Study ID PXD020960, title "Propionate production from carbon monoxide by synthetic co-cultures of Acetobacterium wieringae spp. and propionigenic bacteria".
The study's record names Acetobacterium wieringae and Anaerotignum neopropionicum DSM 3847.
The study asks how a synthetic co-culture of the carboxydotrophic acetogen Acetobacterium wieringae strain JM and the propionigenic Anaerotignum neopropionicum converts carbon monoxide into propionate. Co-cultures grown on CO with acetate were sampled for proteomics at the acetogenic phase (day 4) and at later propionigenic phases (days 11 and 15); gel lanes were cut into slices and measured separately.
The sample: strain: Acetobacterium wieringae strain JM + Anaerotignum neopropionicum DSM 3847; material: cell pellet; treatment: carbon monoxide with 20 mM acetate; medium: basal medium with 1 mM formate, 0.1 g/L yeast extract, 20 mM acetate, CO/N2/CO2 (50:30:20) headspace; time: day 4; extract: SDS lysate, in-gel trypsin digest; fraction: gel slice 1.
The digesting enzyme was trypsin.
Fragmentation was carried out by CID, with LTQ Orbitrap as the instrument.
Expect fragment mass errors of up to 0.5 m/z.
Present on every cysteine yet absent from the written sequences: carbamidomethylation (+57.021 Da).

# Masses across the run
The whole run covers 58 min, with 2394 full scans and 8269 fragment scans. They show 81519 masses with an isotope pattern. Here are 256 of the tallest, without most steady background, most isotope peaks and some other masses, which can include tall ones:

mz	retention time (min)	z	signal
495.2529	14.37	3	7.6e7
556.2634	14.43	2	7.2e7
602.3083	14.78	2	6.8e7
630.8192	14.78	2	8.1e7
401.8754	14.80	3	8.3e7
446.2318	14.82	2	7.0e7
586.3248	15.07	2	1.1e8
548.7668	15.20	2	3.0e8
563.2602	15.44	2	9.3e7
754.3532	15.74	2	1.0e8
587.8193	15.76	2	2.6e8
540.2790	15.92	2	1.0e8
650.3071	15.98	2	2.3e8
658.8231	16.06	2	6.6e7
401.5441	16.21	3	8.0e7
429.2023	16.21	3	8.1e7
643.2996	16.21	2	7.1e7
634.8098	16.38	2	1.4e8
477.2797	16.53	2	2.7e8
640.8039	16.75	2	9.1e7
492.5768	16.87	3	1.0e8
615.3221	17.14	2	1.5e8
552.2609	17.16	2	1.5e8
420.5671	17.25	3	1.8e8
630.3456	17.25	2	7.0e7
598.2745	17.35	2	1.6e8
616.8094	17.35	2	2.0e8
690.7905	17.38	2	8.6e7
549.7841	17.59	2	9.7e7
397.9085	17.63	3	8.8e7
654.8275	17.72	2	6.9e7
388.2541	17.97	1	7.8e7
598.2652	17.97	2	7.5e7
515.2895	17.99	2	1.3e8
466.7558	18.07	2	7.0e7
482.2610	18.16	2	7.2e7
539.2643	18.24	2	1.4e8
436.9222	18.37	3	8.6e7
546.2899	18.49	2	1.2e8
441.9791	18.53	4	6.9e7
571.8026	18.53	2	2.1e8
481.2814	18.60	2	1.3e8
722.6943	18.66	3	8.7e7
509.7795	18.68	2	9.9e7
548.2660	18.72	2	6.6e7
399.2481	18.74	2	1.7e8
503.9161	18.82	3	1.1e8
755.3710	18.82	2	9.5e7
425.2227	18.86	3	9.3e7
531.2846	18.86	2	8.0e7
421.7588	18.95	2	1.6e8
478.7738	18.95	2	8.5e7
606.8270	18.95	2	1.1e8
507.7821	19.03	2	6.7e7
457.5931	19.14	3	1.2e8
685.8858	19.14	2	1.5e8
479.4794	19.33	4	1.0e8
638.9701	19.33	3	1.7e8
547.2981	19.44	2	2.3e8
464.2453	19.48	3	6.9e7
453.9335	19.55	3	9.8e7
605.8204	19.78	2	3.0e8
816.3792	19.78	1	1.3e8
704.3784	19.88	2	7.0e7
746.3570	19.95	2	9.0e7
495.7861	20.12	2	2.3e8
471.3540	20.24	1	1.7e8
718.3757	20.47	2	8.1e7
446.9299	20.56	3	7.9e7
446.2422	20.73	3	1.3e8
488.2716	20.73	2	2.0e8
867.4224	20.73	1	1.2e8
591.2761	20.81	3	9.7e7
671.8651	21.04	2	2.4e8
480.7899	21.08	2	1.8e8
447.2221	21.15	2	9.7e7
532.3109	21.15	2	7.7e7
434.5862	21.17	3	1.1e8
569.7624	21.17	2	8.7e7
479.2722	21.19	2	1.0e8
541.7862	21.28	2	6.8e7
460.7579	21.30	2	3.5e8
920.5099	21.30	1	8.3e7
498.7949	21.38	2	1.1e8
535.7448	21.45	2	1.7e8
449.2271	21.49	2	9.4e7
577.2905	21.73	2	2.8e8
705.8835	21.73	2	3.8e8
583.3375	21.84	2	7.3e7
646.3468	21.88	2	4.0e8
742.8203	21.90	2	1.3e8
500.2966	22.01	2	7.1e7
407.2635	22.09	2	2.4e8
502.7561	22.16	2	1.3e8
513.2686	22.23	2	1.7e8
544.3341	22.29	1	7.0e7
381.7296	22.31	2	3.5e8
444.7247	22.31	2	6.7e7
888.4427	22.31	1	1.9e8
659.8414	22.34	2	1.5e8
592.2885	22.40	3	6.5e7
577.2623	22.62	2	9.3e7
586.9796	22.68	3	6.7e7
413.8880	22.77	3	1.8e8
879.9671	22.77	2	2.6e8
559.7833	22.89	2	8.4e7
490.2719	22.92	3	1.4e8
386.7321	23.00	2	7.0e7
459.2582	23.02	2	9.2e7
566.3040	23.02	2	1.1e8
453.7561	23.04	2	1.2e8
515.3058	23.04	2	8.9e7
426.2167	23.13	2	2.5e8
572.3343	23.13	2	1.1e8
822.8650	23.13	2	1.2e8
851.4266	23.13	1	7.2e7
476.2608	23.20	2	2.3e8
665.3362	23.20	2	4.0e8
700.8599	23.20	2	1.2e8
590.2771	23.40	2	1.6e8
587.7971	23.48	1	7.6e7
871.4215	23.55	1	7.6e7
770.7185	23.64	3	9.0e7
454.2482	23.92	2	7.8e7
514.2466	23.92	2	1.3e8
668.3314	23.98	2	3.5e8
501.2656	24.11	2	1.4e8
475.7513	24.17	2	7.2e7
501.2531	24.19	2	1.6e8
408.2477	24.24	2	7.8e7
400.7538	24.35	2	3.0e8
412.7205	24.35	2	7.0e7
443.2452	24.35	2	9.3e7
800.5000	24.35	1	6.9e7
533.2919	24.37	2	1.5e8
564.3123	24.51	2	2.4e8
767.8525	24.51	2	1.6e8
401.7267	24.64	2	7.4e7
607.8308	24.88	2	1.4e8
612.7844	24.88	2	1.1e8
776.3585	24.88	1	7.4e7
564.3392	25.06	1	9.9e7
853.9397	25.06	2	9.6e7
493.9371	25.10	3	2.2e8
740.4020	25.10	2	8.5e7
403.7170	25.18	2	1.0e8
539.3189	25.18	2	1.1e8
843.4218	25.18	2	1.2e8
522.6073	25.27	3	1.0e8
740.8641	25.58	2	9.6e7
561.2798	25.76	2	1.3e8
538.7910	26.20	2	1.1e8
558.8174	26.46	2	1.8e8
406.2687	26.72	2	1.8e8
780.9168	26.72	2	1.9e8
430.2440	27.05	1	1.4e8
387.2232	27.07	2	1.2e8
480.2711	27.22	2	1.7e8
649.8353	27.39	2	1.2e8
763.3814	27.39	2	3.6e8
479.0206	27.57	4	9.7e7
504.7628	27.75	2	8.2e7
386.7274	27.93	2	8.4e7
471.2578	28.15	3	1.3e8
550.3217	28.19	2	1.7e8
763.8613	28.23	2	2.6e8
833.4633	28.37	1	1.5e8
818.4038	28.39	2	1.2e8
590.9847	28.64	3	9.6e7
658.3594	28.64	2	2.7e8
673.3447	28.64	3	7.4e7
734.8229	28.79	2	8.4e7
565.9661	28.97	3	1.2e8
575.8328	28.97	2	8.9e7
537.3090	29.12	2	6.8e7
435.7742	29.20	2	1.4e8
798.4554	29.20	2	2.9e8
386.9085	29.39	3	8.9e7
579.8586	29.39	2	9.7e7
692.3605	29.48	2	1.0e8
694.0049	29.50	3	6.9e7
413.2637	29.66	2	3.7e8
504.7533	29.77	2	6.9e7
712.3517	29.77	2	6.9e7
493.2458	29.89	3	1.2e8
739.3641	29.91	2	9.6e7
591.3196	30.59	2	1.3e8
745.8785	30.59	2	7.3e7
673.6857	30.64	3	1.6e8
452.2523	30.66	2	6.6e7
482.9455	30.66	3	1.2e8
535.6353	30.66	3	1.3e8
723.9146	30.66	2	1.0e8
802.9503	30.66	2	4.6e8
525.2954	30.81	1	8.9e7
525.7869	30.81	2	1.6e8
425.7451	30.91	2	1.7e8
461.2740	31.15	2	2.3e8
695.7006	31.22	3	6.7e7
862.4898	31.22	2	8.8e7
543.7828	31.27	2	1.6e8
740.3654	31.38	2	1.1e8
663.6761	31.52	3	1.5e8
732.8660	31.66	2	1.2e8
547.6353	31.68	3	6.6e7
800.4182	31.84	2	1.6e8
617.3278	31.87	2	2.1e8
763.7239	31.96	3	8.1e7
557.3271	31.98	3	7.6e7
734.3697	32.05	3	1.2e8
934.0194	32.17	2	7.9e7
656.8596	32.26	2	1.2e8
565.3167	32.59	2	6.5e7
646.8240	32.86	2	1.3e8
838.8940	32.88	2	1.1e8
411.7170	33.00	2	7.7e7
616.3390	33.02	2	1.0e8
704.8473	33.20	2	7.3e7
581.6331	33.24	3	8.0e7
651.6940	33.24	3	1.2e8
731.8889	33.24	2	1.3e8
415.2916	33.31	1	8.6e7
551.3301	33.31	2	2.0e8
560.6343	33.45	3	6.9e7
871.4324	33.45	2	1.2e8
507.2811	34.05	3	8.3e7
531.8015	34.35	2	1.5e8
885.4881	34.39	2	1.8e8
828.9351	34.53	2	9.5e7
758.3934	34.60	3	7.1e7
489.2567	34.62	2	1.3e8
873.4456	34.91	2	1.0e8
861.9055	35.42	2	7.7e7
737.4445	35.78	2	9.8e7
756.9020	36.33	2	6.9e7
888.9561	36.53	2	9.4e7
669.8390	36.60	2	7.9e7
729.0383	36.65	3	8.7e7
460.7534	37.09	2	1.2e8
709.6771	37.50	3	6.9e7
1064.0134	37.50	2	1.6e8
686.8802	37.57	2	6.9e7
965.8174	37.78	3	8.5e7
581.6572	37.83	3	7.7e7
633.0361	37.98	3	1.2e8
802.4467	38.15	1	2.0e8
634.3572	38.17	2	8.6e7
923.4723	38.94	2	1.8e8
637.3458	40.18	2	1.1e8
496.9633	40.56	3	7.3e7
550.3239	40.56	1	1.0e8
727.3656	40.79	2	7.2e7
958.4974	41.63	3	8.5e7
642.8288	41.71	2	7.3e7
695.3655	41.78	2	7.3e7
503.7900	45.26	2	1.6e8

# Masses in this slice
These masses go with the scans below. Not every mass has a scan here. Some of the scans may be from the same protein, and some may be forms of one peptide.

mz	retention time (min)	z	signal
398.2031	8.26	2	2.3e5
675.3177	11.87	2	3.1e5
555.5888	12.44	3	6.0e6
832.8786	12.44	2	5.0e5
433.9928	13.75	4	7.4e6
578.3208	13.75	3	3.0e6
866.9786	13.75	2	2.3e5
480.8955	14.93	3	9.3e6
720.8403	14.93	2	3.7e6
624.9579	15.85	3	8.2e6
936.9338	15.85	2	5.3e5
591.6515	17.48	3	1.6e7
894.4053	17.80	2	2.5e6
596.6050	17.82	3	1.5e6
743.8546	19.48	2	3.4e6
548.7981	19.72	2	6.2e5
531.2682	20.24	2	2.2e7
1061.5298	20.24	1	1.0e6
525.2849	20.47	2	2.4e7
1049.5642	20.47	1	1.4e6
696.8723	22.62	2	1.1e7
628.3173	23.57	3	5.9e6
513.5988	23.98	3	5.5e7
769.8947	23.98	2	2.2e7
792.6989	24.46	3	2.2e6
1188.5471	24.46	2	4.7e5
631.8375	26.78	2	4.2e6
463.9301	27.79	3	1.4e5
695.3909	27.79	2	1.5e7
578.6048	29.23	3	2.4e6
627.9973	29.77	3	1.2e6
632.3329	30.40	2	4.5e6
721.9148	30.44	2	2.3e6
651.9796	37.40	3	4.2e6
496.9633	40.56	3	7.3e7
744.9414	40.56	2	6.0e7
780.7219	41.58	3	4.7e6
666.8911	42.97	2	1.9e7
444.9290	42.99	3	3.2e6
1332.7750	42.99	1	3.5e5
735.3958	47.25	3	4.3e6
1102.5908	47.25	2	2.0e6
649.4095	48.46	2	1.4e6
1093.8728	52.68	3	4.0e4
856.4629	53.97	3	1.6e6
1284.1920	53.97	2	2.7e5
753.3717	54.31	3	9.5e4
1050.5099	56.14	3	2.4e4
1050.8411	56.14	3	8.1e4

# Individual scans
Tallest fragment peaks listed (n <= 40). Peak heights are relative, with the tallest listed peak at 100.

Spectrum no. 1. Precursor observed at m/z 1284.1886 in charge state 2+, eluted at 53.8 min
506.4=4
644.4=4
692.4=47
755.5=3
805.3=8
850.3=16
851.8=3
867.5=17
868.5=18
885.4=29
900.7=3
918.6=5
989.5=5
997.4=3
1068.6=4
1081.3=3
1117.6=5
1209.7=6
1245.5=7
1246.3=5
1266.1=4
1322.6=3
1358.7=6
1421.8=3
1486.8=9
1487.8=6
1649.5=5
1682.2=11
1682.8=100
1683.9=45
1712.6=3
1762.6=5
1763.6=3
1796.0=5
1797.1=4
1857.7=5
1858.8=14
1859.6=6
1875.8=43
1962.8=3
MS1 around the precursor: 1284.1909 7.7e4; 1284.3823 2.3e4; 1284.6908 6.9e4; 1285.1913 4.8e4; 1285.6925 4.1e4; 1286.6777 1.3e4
Best hit: TNVTIDQIPVQLQQALISVEDSR (confidence 99%)
Protein: Penicillin-binding protein 1A (pbpF, A0A1F2PIV6)
Matched peaks: 1682.8 y15, 692.4 y6, 1683.9 y15 13C, 1875.8 b17, 885.4 b8, 868.5 b8-NH3, 867.5 b8-H2O, 1858.8 b17-NH3, 1486.8 y13, 805.3 y7, 1245.5 y11, 1487.8 y13 13C, 1358.7 y12, 1209.7 b11, 1117.6 y10, 918.6 y8, 1796.0 y16, 989.5 y9, 1246.3 y11 13C, 1797.1 y16 13C, 644.4 b6, 506.4 y4, 755.5 b7-NH3, 1322.6 b12

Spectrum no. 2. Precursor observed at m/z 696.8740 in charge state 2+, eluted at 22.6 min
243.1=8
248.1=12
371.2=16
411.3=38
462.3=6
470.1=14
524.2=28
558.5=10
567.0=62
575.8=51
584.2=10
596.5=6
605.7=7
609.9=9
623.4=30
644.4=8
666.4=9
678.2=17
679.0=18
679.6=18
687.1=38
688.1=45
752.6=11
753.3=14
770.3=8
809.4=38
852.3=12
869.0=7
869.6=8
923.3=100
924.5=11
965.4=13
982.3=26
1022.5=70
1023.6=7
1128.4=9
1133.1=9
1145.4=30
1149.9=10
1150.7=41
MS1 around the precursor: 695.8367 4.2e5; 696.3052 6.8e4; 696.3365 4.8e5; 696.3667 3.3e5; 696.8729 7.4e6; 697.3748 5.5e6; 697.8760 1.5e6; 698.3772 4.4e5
Best hit: LEQVNGEVLYTK (confidence 99%)
Protein: Penicillin-binding protein 1A (pbpF, A0A1F2PIV6)
Matched peaks: 923.3 y8, 1022.5 y9, 575.8 y10²⁺, 688.1 precursor-H2O²⁺, 1150.7 y10, 411.3 y3, 809.4 y7, 623.4 y5, 1145.4 b10, 524.2 y4, 982.3 b9, 371.2 b3, 470.1 b4, 753.3 b7-NH3, 965.4 b9-NH3, 852.3 b8-NH3, 248.1 y2, 924.5 y8 13C, 752.6 y6, 584.2 b5, 1128.4 b10-NH3, 869.6 b8, 243.1 b2, 770.3 b7, 1023.6 y9 13C, 462.3 y8²⁺

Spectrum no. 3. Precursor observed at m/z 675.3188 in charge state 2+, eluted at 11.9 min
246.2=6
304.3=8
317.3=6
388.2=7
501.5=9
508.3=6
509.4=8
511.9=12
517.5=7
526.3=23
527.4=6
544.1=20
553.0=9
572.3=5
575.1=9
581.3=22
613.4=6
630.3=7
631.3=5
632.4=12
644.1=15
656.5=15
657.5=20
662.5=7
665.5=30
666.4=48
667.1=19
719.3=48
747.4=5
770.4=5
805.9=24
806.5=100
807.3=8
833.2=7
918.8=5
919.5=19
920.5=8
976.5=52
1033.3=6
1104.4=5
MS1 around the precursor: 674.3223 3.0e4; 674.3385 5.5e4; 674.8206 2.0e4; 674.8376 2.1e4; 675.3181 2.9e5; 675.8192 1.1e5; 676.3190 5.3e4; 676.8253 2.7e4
Best hit: TSGQGLSSDEAAAR (confidence 99%)
Protein: Cation-transporting P-type ATPase (FXB42_13115, A0A5D0WJ25)
Matched peaks: 806.5 y8, 976.5 y10, 719.3 y7, 666.4 precursor-H2O²⁺, 526.3 b6-H2O, 581.3 y12²⁺, 544.1 b6, 919.5 y9, 632.4 y6, 553.0 y11²⁺, 920.5 y9 13C, 807.3 y8 13C, 517.5 y5, 388.2 y4, 833.2 b9, 317.3 y3, 613.4 b7-H2O, 1033.3 b11, 572.3 y12-H2O²⁺

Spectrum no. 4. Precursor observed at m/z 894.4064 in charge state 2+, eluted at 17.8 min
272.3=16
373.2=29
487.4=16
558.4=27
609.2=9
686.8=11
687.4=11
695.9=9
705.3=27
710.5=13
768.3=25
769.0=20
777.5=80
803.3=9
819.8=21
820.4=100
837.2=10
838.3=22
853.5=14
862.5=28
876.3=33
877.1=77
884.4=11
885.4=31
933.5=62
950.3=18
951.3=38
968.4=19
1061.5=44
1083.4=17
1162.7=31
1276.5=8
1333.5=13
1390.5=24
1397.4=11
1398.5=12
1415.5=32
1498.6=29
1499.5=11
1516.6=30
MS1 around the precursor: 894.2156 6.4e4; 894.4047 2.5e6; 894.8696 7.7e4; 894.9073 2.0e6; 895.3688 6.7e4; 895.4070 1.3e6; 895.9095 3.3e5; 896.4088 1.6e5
Best hit: AYYGGNTQIDM(+15.99)ANTPR (confidence 99%)
Protein: Penicillin-binding protein 1A (pbpF, A0A1F2PIV6)
Matched peaks: 820.4 y7, 777.5 y14²⁺, 933.5 y8, 1061.5 y9, 1415.5 b13, 1162.7 y10, 885.4 precursor-H2O²⁺, 1516.6 b14, 373.2 y3, 1498.6 b14-H2O, 705.3 y6, 558.4 y5, 1390.5 y13, 838.3 b8-NH3, 968.4 b9, 950.3 b9-H2O, 1083.4 b10, 487.4 y4, 272.3 y2, 710.5 b7-NH3, 1333.5 y12, 1398.5 b13-NH3, 1499.5 b14-H2O 13C, 837.2 b8-H2O, 695.9 y13²⁺, 803.3 y7-NH3, 609.2 b6-NH3, 1276.5 y11

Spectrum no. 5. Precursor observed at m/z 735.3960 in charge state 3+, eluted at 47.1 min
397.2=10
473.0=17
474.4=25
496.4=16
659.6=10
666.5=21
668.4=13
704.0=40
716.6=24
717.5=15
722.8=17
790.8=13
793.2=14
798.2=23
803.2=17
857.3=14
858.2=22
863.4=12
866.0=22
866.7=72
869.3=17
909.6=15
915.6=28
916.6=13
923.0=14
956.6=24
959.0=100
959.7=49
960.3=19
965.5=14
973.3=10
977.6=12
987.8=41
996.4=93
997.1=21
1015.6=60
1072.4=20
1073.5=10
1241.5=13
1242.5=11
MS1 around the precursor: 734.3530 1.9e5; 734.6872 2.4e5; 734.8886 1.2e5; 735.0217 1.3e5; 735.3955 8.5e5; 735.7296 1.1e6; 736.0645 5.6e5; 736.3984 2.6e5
Best hit: VLFLPDIATEQNFNQSLVR (confidence 99%)
Protein: Penicillin-binding protein 1A (pbpF, A0A1F2PIV6)
Matched peaks: 996.4 y17²⁺, 866.7 y15²⁺, 1015.6 b18²⁺, 704.0 y12²⁺, 798.2 b7, 866.0 b15²⁺, 960.3 y8-NH3, 473.0 b4, 869.3 b8, 909.6 b16²⁺, 923.0 y16²⁺, 668.4 y11²⁺, 977.6 y8, 863.4 y7

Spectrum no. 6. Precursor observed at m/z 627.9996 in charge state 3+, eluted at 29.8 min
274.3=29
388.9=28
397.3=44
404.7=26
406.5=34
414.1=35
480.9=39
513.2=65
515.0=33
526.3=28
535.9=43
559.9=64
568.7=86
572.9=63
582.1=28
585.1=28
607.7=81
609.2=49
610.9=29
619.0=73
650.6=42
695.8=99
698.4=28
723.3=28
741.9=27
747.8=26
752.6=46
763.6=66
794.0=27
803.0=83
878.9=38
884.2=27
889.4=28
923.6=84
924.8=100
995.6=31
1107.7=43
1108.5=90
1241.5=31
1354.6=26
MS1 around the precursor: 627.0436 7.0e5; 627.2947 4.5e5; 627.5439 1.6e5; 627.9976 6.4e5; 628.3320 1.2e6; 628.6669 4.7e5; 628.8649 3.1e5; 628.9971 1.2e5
Best hit: unknown

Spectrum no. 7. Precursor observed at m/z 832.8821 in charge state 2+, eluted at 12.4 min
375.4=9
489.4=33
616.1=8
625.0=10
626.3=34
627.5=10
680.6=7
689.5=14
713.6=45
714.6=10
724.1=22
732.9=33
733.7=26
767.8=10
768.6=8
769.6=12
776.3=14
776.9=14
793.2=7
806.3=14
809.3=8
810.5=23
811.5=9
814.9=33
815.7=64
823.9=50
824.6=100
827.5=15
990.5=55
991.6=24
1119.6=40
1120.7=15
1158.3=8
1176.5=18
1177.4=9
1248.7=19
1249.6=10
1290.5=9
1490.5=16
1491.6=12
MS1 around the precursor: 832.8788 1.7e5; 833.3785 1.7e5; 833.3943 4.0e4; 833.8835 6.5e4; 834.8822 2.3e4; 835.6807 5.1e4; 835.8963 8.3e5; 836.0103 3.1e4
Best hit: LSSEEEYNSHNTVR (confidence 99%)
Protein: UDP-glucose 4-epimerase (FXB42_16070, A0A5D0WIC9)
Matched peaks: 990.5 y8, 823.9 precursor-H2O²⁺, 713.6 y6, 1119.6 y9, 626.3 y5, 732.9 y12²⁺, 489.4 y4, 991.6 y8 13C, 1248.7 y10, 1176.5 b10, 1120.7 y9 13C, 827.5 y7, 689.5 y11²⁺, 776.3 y13²⁺, 625.0 y10²⁺, 714.6 y6 13C, 1249.6 y10 13C, 627.5 y5 13C, 375.4 y3, 1290.5 b11, 1177.4 b10 13C, 680.6 y11-H2O²⁺

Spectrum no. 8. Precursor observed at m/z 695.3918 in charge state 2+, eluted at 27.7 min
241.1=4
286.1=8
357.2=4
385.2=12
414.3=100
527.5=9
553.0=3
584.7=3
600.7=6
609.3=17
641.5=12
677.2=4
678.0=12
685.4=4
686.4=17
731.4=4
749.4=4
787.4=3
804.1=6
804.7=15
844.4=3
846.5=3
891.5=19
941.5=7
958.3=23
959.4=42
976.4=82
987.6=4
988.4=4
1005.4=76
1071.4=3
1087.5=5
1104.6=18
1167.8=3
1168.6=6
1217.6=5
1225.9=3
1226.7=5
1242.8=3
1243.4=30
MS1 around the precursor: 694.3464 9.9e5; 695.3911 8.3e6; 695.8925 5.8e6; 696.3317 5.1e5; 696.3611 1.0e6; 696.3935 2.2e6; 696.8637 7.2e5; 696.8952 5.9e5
Best hit: TALVNSYNIPAVK (confidence 99%)
Protein: Penicillin-binding protein 1A (pbpF, A0A1F2PIV6)
Matched peaks: 414.3 y4, 976.4 b9, 1005.4 y9, 959.4 b9-NH3, 1243.4 b12, 958.3 b9-H2O, 891.5 y8, 1104.6 y10, 609.3 y11²⁺, 686.4 precursor-H2O²⁺, 804.7 y7, 385.2 b4, 641.5 y6, 527.5 y5, 286.1 b3, 1217.6 y11, 1087.5 y10-NH3, 1226.7 b12-NH3, 987.6 y9-H2O, 357.2 a4, 749.4 b7, 731.4 b7-H2O, 553.0 y10²⁺, 846.5 b8-NH3, 787.4 y7-NH3

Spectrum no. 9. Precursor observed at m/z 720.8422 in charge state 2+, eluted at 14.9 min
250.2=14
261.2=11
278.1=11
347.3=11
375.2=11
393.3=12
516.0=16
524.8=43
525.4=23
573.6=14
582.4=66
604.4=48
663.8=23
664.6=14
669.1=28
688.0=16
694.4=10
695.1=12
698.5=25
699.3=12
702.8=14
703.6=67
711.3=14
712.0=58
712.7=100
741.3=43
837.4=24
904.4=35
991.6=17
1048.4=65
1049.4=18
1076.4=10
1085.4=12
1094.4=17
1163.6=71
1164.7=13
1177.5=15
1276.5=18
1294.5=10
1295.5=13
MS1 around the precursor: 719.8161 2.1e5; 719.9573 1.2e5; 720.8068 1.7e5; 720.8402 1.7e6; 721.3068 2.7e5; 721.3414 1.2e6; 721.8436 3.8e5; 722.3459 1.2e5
Best hit: NYDGSYHGTVTVK (confidence 99%)
Protein: Penicillin-binding protein 1A (pbpF, A0A1F2PIV6)
Matched peaks: 712.7 precursor-NH3²⁺, 1163.6 y11, 582.4 y11²⁺, 1048.4 y10, 712.0 precursor-H2O²⁺, 604.4 y6, 524.8 y10²⁺, 741.3 y7, 904.4 y8, 837.4 b7, 663.8 y12²⁺, 1049.4 y10 13C, 1276.5 b12-H2O, 1094.4 b10, 991.6 y9, 1177.5 b11-H2O, 250.2 a2, 1164.7 y11 13C, 393.3 b3, 347.3 y3, 261.2 b2-NH3, 375.2 b3-H2O, 278.1 b2, 1294.5 b12, 1076.4 b10-H2O

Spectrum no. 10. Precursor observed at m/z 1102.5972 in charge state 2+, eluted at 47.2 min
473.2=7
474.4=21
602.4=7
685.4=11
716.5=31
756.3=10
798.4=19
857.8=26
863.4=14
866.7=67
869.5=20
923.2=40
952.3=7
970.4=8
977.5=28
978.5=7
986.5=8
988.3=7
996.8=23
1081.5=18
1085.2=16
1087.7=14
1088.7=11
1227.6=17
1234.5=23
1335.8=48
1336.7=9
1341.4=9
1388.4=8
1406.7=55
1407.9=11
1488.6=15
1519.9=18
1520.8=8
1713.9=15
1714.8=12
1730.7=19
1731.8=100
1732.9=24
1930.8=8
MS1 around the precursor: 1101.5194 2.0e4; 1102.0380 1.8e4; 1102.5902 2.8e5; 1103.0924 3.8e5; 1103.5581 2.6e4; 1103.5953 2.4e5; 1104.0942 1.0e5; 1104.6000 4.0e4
The same neutral mass as scan 5, at another charge and at about the same time. Recurring here: scan 5's b4, b7, b8, y7, y8, y15²⁺, y16²⁺ and y17²⁺.
Best hit: VLFLPDIATEQNFNQSLVR (confidence 99%)
Protein: Penicillin-binding protein 1A (pbpF, A0A1F2PIV6)
Matched peaks: 1731.8 y15, 866.7 y15²⁺, 1406.7 y12, 1335.8 y11, 923.2 y16²⁺, 716.5 y6, 977.5 y8, 1732.9 y15 13C, 996.8 y17²⁺, 1234.5 y10, 474.4 y4, 869.5 b8, 1730.7 b15, 798.4 b7, 1081.5 b10-H2O, 1519.9 y13, 1227.6 b11, 1488.6 b13, 1713.9 b15-NH3 or y15-H2O, 863.4 y7, 1407.9 y12 13C, 685.4 b6, 1341.4 b12, 1336.7 y11 13C, 1520.8 y13 13C, 970.4 b9, 1930.8 b17, 978.5 y8 13C, 952.3 b9-H2O, 473.2 b4, 602.4 y5

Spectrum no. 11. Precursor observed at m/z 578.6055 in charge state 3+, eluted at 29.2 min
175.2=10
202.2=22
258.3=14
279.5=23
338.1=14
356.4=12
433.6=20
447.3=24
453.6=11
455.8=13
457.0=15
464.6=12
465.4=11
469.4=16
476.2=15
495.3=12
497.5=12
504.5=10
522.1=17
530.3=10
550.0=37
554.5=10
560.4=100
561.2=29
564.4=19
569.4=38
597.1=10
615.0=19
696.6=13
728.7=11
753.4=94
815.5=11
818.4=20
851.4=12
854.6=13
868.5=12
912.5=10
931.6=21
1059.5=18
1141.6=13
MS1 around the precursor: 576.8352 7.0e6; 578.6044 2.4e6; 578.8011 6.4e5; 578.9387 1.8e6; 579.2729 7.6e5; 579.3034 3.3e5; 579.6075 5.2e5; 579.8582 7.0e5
Best hit: DLNYDKYFVEGDQK (confidence 90%)
Protein: UDP-glucose 4-epimerase (FXB42_16070, A0A5D0WIC9)
Matched peaks: 753.4 y12²⁺, 447.3 y4, 615.0 y10²⁺, 1059.5 b8, 457.0 b7²⁺, 338.1 y6²⁺, 696.6 y11²⁺, 464.6 y11³⁺, 912.5 b7, 530.3 b8²⁺

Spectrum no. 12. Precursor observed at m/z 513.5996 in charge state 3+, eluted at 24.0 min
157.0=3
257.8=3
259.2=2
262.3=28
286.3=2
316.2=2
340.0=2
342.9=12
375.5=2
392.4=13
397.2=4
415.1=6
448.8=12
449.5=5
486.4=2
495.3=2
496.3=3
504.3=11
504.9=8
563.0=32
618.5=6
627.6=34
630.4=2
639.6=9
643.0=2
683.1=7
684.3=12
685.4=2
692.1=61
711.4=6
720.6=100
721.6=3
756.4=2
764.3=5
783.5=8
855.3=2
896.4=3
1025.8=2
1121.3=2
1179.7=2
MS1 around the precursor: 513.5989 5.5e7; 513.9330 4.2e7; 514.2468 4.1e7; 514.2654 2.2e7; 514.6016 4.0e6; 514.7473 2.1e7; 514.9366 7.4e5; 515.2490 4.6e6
Best hit: VGEEVEIVGIHDSR (confidence 99%)
Protein: Elongation factor Tu (tufA_2, A0A1F2PCN9)
Matched peaks: 720.6 y13²⁺, 692.1 y12²⁺, 627.6 y11²⁺, 563.0 y10²⁺, 262.3 y2, 392.4 y7²⁺, 684.3 y6, 342.9 y6²⁺ or y9³⁺, 448.8 y8²⁺, 504.3 b10-H2O²⁺ or y9-H2O²⁺, 639.6 b12²⁺, 783.5 y7, 711.4 y13-H2O²⁺, 415.1 b4, 618.5 y11-H2O²⁺, 397.2 b4-H2O, 896.4 y8, 286.3 b3, 855.3 b8, 685.4 y6 13C, 756.4 b7

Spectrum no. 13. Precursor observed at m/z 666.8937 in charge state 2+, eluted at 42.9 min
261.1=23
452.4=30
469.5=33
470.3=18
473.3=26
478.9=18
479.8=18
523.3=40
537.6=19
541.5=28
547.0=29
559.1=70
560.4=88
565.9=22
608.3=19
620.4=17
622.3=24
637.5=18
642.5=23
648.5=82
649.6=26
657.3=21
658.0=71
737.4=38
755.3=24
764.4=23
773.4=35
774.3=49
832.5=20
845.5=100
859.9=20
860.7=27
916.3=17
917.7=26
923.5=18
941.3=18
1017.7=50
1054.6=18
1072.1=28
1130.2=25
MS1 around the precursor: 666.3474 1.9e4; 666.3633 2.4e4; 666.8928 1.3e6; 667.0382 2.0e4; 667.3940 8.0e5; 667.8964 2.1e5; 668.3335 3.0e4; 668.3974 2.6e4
Best hit: TTLTAAITSVLNK (confidence 99%)
Protein: Elongation factor Tu (tufA_2, A0A1F2PCN9)
Matched peaks: 845.5 y8, 560.4 y5, 658.0 precursor-H2O²⁺, 559.1 b6, 1017.7 y10, 774.3 y7, 773.4 b8, 473.3 y4, 755.3 b8-H2O, 261.1 y2, 565.9 y11²⁺, 832.5 a9, 1054.6 b11-H2O, 470.3 b5-H2O, 916.3 y9

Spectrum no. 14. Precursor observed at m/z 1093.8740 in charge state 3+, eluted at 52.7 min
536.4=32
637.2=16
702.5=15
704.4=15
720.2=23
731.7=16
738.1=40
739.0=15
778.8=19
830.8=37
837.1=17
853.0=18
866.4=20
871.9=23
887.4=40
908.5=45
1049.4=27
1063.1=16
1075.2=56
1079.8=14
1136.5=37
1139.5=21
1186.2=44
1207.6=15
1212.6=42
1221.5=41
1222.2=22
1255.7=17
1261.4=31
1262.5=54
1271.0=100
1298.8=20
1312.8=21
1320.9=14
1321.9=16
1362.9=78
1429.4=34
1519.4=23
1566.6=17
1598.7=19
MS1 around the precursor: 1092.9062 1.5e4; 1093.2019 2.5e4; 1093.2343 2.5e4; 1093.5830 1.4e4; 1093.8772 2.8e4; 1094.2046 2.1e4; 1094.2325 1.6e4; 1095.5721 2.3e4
Best hit: KILAETPDTN(+0.98)GSLGCAISEAIEVAVTTDNCK at M+1 (confidence 90%)
Protein: tryptophan synthase (FXB42_14395, A0A5D0WHX1)
Matched peaks: 1271.0 b25²⁺, 1362.9 y26²⁺, 908.5 y8, 1186.2 b23²⁺, 1212.6 b24-H2O²⁺, 1221.5 b24²⁺, 738.1 y6, 1136.5 y10, 536.4 y4, 720.2 y6-H2O, 871.9 b17²⁺, 1519.4 y29²⁺, 1566.6 b30²⁺ or y30-H2O²⁺, 1063.1 b21-H2O²⁺, 637.2 y5, 1321.9 b26²⁺, 739.0 y6 13C

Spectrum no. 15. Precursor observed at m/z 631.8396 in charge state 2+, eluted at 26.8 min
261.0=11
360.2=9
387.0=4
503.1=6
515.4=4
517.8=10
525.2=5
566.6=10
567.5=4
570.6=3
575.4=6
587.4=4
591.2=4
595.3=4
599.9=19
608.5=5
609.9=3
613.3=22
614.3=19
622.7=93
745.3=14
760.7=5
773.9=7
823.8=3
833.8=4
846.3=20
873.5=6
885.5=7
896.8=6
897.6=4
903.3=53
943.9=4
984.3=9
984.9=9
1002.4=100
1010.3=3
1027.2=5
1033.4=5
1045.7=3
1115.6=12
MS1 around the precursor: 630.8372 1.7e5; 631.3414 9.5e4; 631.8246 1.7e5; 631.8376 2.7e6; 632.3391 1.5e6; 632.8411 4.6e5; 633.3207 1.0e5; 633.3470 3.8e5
Best hit: LM(+15.99)VGTIEDAVAK (confidence 99%)
Protein: ATP synthase subunit beta (atpD_2, A0A1F2PFQ4)
Matched peaks: 1002.4 y10, 622.7 precursor-H2O²⁺, 903.3 y9, 613.3 b6-H2O, 846.3 y8, 745.3 y7, 261.0 b2, 360.2 b3, 885.5 y9-H2O, 575.4 y11²⁺, 503.1 y5

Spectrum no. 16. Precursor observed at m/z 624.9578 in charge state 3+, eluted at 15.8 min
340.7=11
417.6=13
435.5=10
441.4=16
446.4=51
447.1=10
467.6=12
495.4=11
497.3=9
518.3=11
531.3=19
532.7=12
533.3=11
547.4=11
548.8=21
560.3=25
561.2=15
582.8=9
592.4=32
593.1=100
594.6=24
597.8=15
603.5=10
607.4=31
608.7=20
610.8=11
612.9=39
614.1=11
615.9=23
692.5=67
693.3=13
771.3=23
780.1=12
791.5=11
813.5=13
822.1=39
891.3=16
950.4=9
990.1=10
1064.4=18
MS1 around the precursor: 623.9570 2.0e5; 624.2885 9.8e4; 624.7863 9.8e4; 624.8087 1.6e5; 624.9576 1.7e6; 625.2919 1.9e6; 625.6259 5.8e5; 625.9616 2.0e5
Best hit: ETPSHTEQDGVDYVPAK (confidence 90%)
Protein: Carbon starvation protein A (cstA, A0A136WE12, Anaerotignum neopropionicum)
Matched peaks: 692.5 y6, 822.1 y15²⁺, 560.3 y5-NH3, 1064.4 b10-H2O, 780.1 b14²⁺, 610.8 y11²⁺, 791.5 y7

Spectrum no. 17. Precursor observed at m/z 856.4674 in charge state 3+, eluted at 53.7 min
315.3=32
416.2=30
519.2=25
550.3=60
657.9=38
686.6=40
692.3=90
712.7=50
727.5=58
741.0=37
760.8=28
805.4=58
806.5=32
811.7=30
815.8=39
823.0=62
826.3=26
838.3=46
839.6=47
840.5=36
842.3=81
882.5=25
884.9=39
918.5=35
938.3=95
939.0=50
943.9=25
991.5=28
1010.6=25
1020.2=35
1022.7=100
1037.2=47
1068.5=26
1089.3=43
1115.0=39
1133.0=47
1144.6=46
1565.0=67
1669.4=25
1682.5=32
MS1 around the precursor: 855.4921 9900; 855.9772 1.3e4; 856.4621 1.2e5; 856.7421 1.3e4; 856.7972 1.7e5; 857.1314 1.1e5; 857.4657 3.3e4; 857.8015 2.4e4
The same neutral mass as scan 1, in a different charge state and at about the same time. Shared peaks include that scan's y6, y7 and y8.
Best hit: TNVTIDQIPVQLQQALISVEDSR (confidence 90%)
Protein: Penicillin-binding protein 1A (pbpF, A0A1F2PIV6)
Matched peaks: 1022.7 b19-H2O²⁺, 938.3 b17²⁺, 692.3 y6, 842.3 y15²⁺, 805.4 y7, 1144.6 b21-H2O²⁺, 1020.2 y18²⁺, 918.5 y8, 806.5 y7 13C, 315.3 b3, 416.2 b4, 1068.5 y19-NH3²⁺

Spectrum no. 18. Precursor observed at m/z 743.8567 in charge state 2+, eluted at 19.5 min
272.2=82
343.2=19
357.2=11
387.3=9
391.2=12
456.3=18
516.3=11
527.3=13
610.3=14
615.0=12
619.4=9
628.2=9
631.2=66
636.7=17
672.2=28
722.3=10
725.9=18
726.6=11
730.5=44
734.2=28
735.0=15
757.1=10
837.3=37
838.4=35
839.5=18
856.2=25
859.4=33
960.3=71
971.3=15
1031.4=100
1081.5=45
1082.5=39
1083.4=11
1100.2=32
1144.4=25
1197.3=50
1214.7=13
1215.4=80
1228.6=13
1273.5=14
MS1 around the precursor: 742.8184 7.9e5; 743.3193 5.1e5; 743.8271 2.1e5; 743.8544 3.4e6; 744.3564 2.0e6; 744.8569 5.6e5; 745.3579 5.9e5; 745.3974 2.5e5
Best hit: VNEIATEVDEDPR (confidence 99%)
Protein: Aspartate carbamoyltransferase (pyrB, A0A1F2PFE1)
Matched peaks: 1031.4 y9, 272.2 y2, 1215.4 b11, 960.3 y8, 631.2 y5, 730.5 y6, 859.4 y7, 856.2 b8, 1144.4 y10, 343.2 b3, 456.3 b4, 971.3 b9, 610.3 b6-H2O, 1273.5 y11, 527.3 b5, 516.3 y4 or y9²⁺, 757.1 b7, 387.3 y3, 628.2 b6

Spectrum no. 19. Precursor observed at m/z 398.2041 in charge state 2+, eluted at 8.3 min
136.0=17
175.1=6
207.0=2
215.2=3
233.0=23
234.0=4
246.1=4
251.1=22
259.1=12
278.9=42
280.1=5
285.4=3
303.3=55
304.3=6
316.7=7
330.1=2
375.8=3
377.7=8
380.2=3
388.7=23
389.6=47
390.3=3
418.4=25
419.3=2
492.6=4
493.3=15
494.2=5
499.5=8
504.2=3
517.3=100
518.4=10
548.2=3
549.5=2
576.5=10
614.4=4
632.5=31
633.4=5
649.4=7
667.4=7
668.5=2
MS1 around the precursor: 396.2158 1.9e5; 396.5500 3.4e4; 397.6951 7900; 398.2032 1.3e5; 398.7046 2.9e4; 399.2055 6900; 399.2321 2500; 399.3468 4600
Best hit: no confident match

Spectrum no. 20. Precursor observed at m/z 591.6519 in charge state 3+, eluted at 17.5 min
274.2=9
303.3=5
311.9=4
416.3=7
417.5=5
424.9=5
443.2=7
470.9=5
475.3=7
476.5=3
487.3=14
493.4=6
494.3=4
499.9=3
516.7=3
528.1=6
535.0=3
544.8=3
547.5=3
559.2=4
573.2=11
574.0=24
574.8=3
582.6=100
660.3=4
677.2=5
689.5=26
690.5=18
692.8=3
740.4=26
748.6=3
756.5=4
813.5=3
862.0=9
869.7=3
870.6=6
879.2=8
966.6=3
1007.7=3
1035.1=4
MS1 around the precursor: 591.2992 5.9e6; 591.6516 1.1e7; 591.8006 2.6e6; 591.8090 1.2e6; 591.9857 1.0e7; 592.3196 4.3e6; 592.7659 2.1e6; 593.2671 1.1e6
Best hit: no confident match

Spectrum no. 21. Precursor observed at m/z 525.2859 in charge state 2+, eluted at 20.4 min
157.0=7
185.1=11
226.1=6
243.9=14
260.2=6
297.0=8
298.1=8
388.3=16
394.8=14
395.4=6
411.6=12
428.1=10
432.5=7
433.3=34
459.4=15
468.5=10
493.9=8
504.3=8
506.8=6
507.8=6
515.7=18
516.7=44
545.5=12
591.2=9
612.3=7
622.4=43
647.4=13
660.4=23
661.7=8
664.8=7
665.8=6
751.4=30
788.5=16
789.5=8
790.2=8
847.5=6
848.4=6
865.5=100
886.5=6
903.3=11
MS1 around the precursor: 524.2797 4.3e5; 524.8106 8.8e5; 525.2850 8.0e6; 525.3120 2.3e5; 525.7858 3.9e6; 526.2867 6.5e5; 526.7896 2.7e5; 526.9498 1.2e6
Best hit: ALNEYAQLK (confidence 99%)
Protein: Penicillin-binding protein 1A (pbpF, A0A1F2PIV6)
Matched peaks: 865.5 y7, 516.7 precursor-H2O²⁺, 622.4 y5, 433.3 y7²⁺, 751.4 y6, 388.3 y3, 459.4 y4, 903.3 b8, 185.1 b2, 428.1 b4, 591.2 b5, 790.2 b7, 157.0 a2, 260.2 y2, 847.5 y7-H2O, 886.5 b8-NH3

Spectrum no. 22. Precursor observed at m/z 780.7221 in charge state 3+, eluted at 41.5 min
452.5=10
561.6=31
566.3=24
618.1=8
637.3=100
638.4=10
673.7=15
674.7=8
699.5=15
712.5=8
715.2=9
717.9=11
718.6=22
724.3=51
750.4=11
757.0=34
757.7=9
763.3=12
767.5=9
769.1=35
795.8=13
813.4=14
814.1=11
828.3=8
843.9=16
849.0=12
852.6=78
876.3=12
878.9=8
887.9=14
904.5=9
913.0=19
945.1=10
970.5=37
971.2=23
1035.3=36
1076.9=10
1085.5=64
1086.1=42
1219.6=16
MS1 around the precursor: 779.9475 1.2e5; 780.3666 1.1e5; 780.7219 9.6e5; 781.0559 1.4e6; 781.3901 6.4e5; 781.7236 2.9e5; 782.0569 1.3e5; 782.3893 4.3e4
Best hit: GITEDQAIDYIKENIANGGYR (confidence 99%)
Protein: Penicillin-binding protein 1A (pbpF, A0A1F2PIV6)
Matched peaks: 637.3 y6, 852.6 b15²⁺, 1085.5 y19²⁺, 724.3 y19³⁺, 970.5 y17²⁺, 1035.3 y18²⁺, 757.0 y13²⁺, 561.6 y10²⁺, 566.3 y5, 913.0 y16²⁺, 1219.6 b11, 699.5 y12²⁺, 813.4 y14²⁺, 887.9 b16²⁺, 795.8 b14²⁺, 849.0 y15²⁺, 750.4 y7, 452.5 y4, 638.4 y6 13C, 945.1 b17²⁺, 715.2 b7, 618.1 y11²⁺, 878.9 b16-H2O²⁺, 828.3 b8

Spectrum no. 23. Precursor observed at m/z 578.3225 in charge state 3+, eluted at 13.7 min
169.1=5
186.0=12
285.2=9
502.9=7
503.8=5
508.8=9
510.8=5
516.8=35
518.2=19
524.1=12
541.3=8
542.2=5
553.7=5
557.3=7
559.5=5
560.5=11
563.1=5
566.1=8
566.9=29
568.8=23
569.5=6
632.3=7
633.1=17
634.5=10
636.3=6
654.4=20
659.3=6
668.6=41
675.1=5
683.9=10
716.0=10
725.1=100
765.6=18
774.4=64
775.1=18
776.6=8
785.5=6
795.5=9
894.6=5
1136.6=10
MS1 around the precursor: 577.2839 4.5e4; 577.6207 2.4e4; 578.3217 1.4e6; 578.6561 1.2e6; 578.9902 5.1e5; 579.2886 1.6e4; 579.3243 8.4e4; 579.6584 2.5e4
Best hit: GQVLAKPGSIKPHTHY (confidence 99%)
Protein: Elongation factor Tu (tufA_2, A0A1F2PCN9)
Matched peaks: 725.1 y13²⁺, 774.4 y14²⁺, 668.6 y12²⁺, 516.8 y14³⁺, 568.8 y10²⁺, 654.4 y5, 518.2 b15³⁺, 765.6 y14-H2O²⁺ or y6-NH3, 633.1 y11²⁺, 186.0 b2, 1136.6 y10, 716.0 y13-H2O²⁺, 285.2 b3, 776.6 b15²⁺, 557.3 y4, 636.3 y5-H2O, 659.3 y12-H2O²⁺, 169.1 b2-NH3, 559.5 y15³⁺

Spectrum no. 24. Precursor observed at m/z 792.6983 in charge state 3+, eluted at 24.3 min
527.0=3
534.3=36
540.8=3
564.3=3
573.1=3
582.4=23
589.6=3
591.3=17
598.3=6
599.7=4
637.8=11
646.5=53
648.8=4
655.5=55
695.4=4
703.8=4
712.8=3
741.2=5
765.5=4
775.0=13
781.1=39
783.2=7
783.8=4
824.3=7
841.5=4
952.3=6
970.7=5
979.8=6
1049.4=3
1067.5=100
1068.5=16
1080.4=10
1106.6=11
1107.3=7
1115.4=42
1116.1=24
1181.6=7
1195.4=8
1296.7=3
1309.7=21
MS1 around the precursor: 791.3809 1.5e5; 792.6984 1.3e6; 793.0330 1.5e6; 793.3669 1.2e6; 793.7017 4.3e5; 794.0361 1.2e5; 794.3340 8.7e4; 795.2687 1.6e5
Best hit: HPPSFEEQQTQPEM(+15.99)FETGIK (confidence 99%)
Protein: ATP synthase subunit beta (atpD_2, A0A1F2PFQ4)
Matched peaks: 1067.5 y9, 655.5 b11²⁺, 646.5 b11-H2O²⁺, 1115.4 b19²⁺, 534.3 y9²⁺, 582.4 b10-H2O²⁺, 1309.7 b11, 591.3 b10²⁺, 1068.5 y9 13C, 1106.6 b19-H2O²⁺, 1080.4 b9, 1195.4 y10, 1181.6 b10, 824.3 b7, 952.3 b8, 598.3 y10²⁺, 648.8 y11²⁺, 540.8 b9²⁺, 1296.7 y11, 712.8 y12²⁺

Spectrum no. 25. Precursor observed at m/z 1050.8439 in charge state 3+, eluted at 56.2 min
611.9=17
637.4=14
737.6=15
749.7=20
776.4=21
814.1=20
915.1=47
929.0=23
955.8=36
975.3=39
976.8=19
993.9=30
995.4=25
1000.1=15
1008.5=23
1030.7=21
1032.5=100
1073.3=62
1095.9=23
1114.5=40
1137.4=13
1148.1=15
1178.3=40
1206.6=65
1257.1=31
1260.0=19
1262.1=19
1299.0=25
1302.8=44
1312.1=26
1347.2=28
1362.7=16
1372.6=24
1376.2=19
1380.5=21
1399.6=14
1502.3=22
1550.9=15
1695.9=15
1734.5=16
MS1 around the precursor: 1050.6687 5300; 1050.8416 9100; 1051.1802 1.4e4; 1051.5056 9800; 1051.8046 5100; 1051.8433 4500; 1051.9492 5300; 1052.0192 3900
Best hit: ILAETPDTNGSLGCAISEAIEVAVTTDN(+0.98)CK (confidence 20%) or LSEAGGILLGKTNMDEFAMGSSTENSAYKK at M+1 (confidence 15%) or ILAETPDTNGSLGCAISEAIEVAVTTDNCK at M+1 (confidence 5%)
Protein: tryptophan synthase (FXB42_14395, A0A5D0WHX1), if the peptide is right
Matched peaks under the best match: 915.1 b18²⁺, 1257.1 b25²⁺, 1312.1 y25²⁺, 995.4 b10-NH3, 1008.5 y9, 1362.7 y26²⁺, 1148.1 b23-H2O²⁺, 1137.4 y10

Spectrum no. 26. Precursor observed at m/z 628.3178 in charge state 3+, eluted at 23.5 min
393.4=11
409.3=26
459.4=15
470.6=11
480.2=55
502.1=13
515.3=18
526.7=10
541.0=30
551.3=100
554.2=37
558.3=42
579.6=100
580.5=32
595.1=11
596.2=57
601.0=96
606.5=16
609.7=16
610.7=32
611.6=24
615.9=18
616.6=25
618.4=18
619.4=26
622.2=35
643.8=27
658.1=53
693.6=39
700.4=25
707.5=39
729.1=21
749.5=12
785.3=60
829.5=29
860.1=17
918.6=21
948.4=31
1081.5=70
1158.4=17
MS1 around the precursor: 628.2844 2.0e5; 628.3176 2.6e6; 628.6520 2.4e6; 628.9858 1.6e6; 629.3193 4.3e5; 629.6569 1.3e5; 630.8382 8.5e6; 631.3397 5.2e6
Best hit: QPGSNIKPLYYAAAM(+15.99)DK (confidence 99%)
Protein: Penicillin-binding protein 1A (pbpF, A0A1F2PIV6)
Matched peaks: 551.3 y5, 785.3 y7, 480.2 y4, 693.6 b13-H2O²⁺, 622.2 y6, 948.4 y8, 541.0 b10-H2O²⁺, 829.5 y15²⁺, 643.8 y11²⁺, 700.4 y12²⁺, 729.1 b14-H2O²⁺, 860.1 b16-H2O²⁺, 1158.4 y10, 459.4 b9-H2O²⁺, 393.4 y7²⁺

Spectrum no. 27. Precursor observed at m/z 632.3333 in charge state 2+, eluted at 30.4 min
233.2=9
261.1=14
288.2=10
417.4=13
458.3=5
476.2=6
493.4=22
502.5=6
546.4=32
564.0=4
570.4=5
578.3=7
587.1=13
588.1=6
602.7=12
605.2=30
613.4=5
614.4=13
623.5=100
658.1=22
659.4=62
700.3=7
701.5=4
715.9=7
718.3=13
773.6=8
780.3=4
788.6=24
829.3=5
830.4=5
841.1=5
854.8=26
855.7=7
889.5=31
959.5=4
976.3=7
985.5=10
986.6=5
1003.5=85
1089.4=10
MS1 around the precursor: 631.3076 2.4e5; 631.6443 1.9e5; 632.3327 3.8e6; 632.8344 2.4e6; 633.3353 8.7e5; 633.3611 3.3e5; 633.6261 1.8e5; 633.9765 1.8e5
Best hit: FLNTEIEEIR (confidence 99%)
Protein: UDP-glucose 4-epimerase (FXB42_16070, A0A5D0WIC9)
Matched peaks: 623.5 precursor-H2O²⁺, 1003.5 y8, 659.4 y5, 546.4 y4, 889.5 y7, 605.2 b5, 788.6 y6, 493.4 y8-H2O²⁺, 261.1 b2, 417.4 y3, 718.3 b6, 985.5 y8-H2O, 1089.4 b9, 288.2 y2, 233.2 a2, 700.3 b6-H2O, 976.3 b8, 502.5 y8²⁺, 476.2 b4, 829.3 b7-H2O, 458.3 b4-H2O, 701.5 b6-NH3, 959.5 b8-NH3

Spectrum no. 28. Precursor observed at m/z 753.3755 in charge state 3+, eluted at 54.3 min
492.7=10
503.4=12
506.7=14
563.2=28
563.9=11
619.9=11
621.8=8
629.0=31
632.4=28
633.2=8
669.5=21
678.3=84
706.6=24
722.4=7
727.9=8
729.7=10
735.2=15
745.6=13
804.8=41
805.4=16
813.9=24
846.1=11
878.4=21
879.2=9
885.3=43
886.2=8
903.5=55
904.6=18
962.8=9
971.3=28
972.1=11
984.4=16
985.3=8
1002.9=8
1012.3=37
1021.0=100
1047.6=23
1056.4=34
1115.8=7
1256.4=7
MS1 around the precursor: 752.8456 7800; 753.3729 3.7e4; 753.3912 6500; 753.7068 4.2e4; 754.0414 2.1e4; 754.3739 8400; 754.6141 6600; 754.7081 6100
Compared with scan 15, this peptide measures about 995.44 Da heavier. Recurring here: that scan's y5, y7 and y9. Moved by the same mass: scan 15's b2 to 1256.4 (b11 here).
Best hit: HDDLPESAFLMVGTIEDAVAK (confidence 99%)
Protein: ATP synthase subunit beta (atpD_2, A0A1F2PFQ4)
Matched peaks: 1021.0 b19²⁺, 678.3 b12²⁺, 903.5 y9, 1012.3 b9, 1056.4 b20²⁺, 629.0 b11²⁺, 563.2 b10²⁺, 971.3 b18²⁺, 632.4 y6, 813.9 b15²⁺, 1047.6 b20-H2O²⁺, 878.4 b16²⁺, 669.5 b12-H2O²⁺, 904.6 y9 13C, 506.7 b9²⁺, 745.6 y7, 503.4 y5, 619.9 b11-H2O²⁺, 1256.4 b11

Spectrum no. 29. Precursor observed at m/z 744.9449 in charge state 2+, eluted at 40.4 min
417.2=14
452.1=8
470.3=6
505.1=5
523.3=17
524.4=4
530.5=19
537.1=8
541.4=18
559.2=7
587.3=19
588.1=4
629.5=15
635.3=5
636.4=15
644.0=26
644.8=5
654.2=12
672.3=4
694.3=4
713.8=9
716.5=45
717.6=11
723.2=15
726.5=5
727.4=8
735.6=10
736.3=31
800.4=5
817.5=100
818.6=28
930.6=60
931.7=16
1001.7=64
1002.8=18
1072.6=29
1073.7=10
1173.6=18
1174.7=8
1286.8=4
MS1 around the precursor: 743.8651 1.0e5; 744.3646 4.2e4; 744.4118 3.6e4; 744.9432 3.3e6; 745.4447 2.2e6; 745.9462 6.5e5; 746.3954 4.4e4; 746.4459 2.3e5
Relative to scan 13, this peptide measures about 156.10 Da heavier. Shared peaks include scan 13's b6. Shifted by that mass: that scan's y4 to 629.5 (y5 here), y5 to 716.5 (y6 here), y7 to 930.6 (y8 here), y8 to 1001.7 (y9 here), y10 to 1173.6 (y11 here).
Best hit: TTLTAAITSVLNKR (confidence 99%)
Protein: Elongation factor Tu (tufA_2, A0A1F2PCN9)
Matched peaks: 817.5 y7, 1001.7 y9, 930.6 y8, 716.5 y6, 736.3 precursor-H2O²⁺, 1072.6 y10 or b11, 818.6 y7 13C, 644.0 y12²⁺, 530.5 y4, 587.3 y11²⁺, 1002.8 y9 13C, 1173.6 y11, 541.4 b6-H2O, 931.7 y8 13C, 629.5 y5, 417.2 b4 or y3, 717.6 y6 13C, 537.1 y10²⁺, 1174.7 y11 13C, 559.2 b6, 470.3 b5-H2O, 800.4 y7-NH3, 672.3 b7, 694.3 y13²⁺

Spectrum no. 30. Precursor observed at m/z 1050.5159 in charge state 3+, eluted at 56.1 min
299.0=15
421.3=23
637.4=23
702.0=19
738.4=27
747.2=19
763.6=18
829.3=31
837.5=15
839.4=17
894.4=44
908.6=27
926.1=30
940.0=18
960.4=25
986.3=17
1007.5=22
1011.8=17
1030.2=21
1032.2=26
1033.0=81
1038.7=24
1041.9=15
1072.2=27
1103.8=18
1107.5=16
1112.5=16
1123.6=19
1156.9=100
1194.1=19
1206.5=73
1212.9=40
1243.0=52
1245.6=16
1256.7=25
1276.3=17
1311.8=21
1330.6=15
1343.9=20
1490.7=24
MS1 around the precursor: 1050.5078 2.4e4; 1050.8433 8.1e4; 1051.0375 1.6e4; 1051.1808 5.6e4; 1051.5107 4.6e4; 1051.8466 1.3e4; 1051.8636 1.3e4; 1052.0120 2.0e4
Best hit: ILAETPDTNGSLGCAISEAIEVAVTTDNCK (confidence 90%)
Protein: tryptophan synthase (FXB42_14395, A0A5D0WHX1)
Matched peaks: 1156.9 b23²⁺, 1212.9 b12, 908.6 y8, 1072.2 b21²⁺, 738.4 y6, 421.3 y3, 637.4 y5, 1007.5 y9 or b20²⁺, 1311.8 y25²⁺, 837.5 y7

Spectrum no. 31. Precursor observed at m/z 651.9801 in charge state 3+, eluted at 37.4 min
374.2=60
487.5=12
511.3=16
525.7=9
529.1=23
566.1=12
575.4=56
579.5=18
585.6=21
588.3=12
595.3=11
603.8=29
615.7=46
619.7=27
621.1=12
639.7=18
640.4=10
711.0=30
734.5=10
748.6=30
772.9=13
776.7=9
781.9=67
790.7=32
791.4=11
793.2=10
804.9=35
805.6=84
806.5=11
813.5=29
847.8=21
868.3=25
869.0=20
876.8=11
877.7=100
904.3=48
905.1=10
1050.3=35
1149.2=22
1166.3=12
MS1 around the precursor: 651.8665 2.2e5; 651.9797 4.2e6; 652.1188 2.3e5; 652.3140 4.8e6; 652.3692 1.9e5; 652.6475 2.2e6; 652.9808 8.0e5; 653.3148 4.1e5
Best hit: no confident match

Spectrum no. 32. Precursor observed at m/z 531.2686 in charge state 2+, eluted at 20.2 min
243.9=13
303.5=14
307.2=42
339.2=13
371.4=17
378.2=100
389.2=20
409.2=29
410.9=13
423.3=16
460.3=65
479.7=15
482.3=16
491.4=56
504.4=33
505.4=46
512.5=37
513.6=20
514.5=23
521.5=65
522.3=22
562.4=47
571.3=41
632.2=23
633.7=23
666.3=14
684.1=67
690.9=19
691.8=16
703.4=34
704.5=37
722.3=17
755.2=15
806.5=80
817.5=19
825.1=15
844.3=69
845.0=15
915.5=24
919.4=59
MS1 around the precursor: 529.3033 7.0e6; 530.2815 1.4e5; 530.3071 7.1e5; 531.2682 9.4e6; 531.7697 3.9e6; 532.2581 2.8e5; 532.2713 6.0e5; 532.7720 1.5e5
Best hit: AAIDEALACK (confidence 99%)
Protein: tryptophan synthase (FXB42_14395, A0A5D0WHX1)
Matched peaks: 378.2 y3, 806.5 y7, 460.3 y8²⁺, 919.4 y8, 491.4 y4, 562.4 y5, 307.2 y2, 571.3 b6, 915.5 b9, 482.3 b5-H2O, 666.3 b7-H2O

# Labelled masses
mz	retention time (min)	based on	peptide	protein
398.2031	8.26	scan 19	unknown	-
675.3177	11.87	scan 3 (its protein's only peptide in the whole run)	TSGQGLSSDEAAAR	Cation-transporting P-type ATPase (A0A5D0WJ25) (rests on one peptide)
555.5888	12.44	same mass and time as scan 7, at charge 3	LSSEEEYNSHNTVR	UDP-glucose 4-epimerase (A0A5D0WIC9)
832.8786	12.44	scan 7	LSSEEEYNSHNTVR	UDP-glucose 4-epimerase (A0A5D0WIC9)
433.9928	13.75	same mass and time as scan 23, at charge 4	GQVLAKPGSIKPHTHY	Elongation factor Tu (A0A1F2PCN9)
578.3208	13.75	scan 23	GQVLAKPGSIKPHTHY	Elongation factor Tu (A0A1F2PCN9)
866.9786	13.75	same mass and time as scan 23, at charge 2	GQVLAKPGSIKPHTHY	Elongation factor Tu (A0A1F2PCN9)
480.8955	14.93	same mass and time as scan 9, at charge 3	NYDGSYHGTVTVK	pbpF
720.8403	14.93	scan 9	NYDGSYHGTVTVK	pbpF
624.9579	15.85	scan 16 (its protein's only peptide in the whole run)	ETPSHTEQDGVDYVPAK	cstA (rests on one peptide)
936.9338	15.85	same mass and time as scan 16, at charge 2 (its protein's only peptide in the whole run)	ETPSHTEQDGVDYVPAK	cstA (rests on one peptide)
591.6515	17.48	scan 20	unknown	-
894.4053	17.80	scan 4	AYYGGNTQIDM(+15.99)ANTPR	pbpF
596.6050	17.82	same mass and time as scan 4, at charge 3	AYYGGNTQIDM(+15.99)ANTPR	pbpF
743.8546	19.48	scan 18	VNEIATEVDEDPR	pyrB
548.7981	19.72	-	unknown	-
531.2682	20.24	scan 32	AAIDEALACK	tryptophan synthase (A0A5D0WHX1)
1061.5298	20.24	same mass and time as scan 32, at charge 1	AAIDEALACK	tryptophan synthase (A0A5D0WHX1)
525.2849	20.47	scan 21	ALNEYAQLK	pbpF
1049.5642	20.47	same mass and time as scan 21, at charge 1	ALNEYAQLK	pbpF
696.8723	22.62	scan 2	LEQVNGEVLYTK	pbpF
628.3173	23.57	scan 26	QPGSNIKPLYYAAAM(+15.99)DK	pbpF
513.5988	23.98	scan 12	VGEEVEIVGIHDSR	Elongation factor Tu (A0A1F2PCN9)
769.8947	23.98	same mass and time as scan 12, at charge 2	VGEEVEIVGIHDSR	Elongation factor Tu (A0A1F2PCN9)
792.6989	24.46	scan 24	HPPSFEEQQTQPEM(+15.99)FETGIK	ATP synthase subunit beta (A0A1F2PFQ4)
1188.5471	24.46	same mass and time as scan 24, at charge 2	HPPSFEEQQTQPEM(+15.99)FETGIK	ATP synthase subunit beta (A0A1F2PFQ4)
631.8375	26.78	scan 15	LM(+15.99)VGTIEDAVAK	ATP synthase subunit beta (A0A1F2PFQ4)
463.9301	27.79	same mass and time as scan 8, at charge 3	TALVNSYNIPAVK	pbpF
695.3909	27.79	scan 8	TALVNSYNIPAVK	pbpF
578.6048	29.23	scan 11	DLNYDKYFVEGDQK	UDP-glucose 4-epimerase (A0A5D0WIC9)
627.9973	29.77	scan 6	unknown	-
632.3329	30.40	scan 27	FLNTEIEEIR	UDP-glucose 4-epimerase (A0A5D0WIC9)
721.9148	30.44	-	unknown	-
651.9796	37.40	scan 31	unknown	-
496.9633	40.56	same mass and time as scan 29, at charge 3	TTLTAAITSVLNKR	Elongation factor Tu (A0A1F2PCN9)
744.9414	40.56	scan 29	TTLTAAITSVLNKR	Elongation factor Tu (A0A1F2PCN9)
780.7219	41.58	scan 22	GITEDQAIDYIKENIANGGYR	pbpF
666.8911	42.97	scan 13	TTLTAAITSVLNK	Elongation factor Tu (A0A1F2PCN9)
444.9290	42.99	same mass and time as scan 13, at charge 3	TTLTAAITSVLNK	Elongation factor Tu (A0A1F2PCN9)
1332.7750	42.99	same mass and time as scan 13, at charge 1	TTLTAAITSVLNK	Elongation factor Tu (A0A1F2PCN9)
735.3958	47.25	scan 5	VLFLPDIATEQNFNQSLVR	pbpF
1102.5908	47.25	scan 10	VLFLPDIATEQNFNQSLVR	pbpF
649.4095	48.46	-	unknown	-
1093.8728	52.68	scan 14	KILAETPDTN(+0.98)GSLGCAISEAIEVAVTTDNCK at M+1	tryptophan synthase (A0A5D0WHX1)
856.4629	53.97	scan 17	TNVTIDQIPVQLQQALISVEDSR	pbpF
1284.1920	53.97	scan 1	TNVTIDQIPVQLQQALISVEDSR	pbpF
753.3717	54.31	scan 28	HDDLPESAFLMVGTIEDAVAK	ATP synthase subunit beta (A0A1F2PFQ4)
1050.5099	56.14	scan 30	ILAETPDTNGSLGCAISEAIEVAVTTDNCK	tryptophan synthase (A0A5D0WHX1)
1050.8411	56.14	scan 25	ILAETPDTNGSLGCAISEAIEVAVTTDN(+0.98)CK (only a guess)	tryptophan synthase (A0A5D0WHX1), if the peptide is right

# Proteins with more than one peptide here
- Scans 1, 2, 4, 5, 8, 9, 10, 17, 21, 22 and 26: 9 peptides of Penicillin-binding protein 1A (pbpF, A0A1F2PIV6). These scans cover residues 78-100, 139-157, 291-299, 308-328, 371-403, 426-451 and 518-529 of its 730 residues.
- Scans 7, 11 and 27: 3 peptides of UDP-glucose 4-epimerase (FXB42_16070, A0A5D0WIC9). These scans cover residues 24-33 and 287-314 of its 340 residues.
- Scans 12, 13, 23 and 29: 4 peptides of Elongation factor Tu (tufA_2, A0A1F2PCN9). These scans cover residues 26-39, 241-254 and 292-307 of its 397 residues.
- Scans 14, 30 and 32: 3 peptides of tryptophan synthase (FXB42_14395, A0A5D0WHX1). These scans cover residues 197-227 and 394-403 of its 457 residues. Scan 25 may belong here too.
- Scans 15, 24 and 28: 3 peptides of ATP synthase subunit beta (atpD_2, A0A1F2PFQ4). These scans cover residues 116-135 and 440-460 of its 466 residues.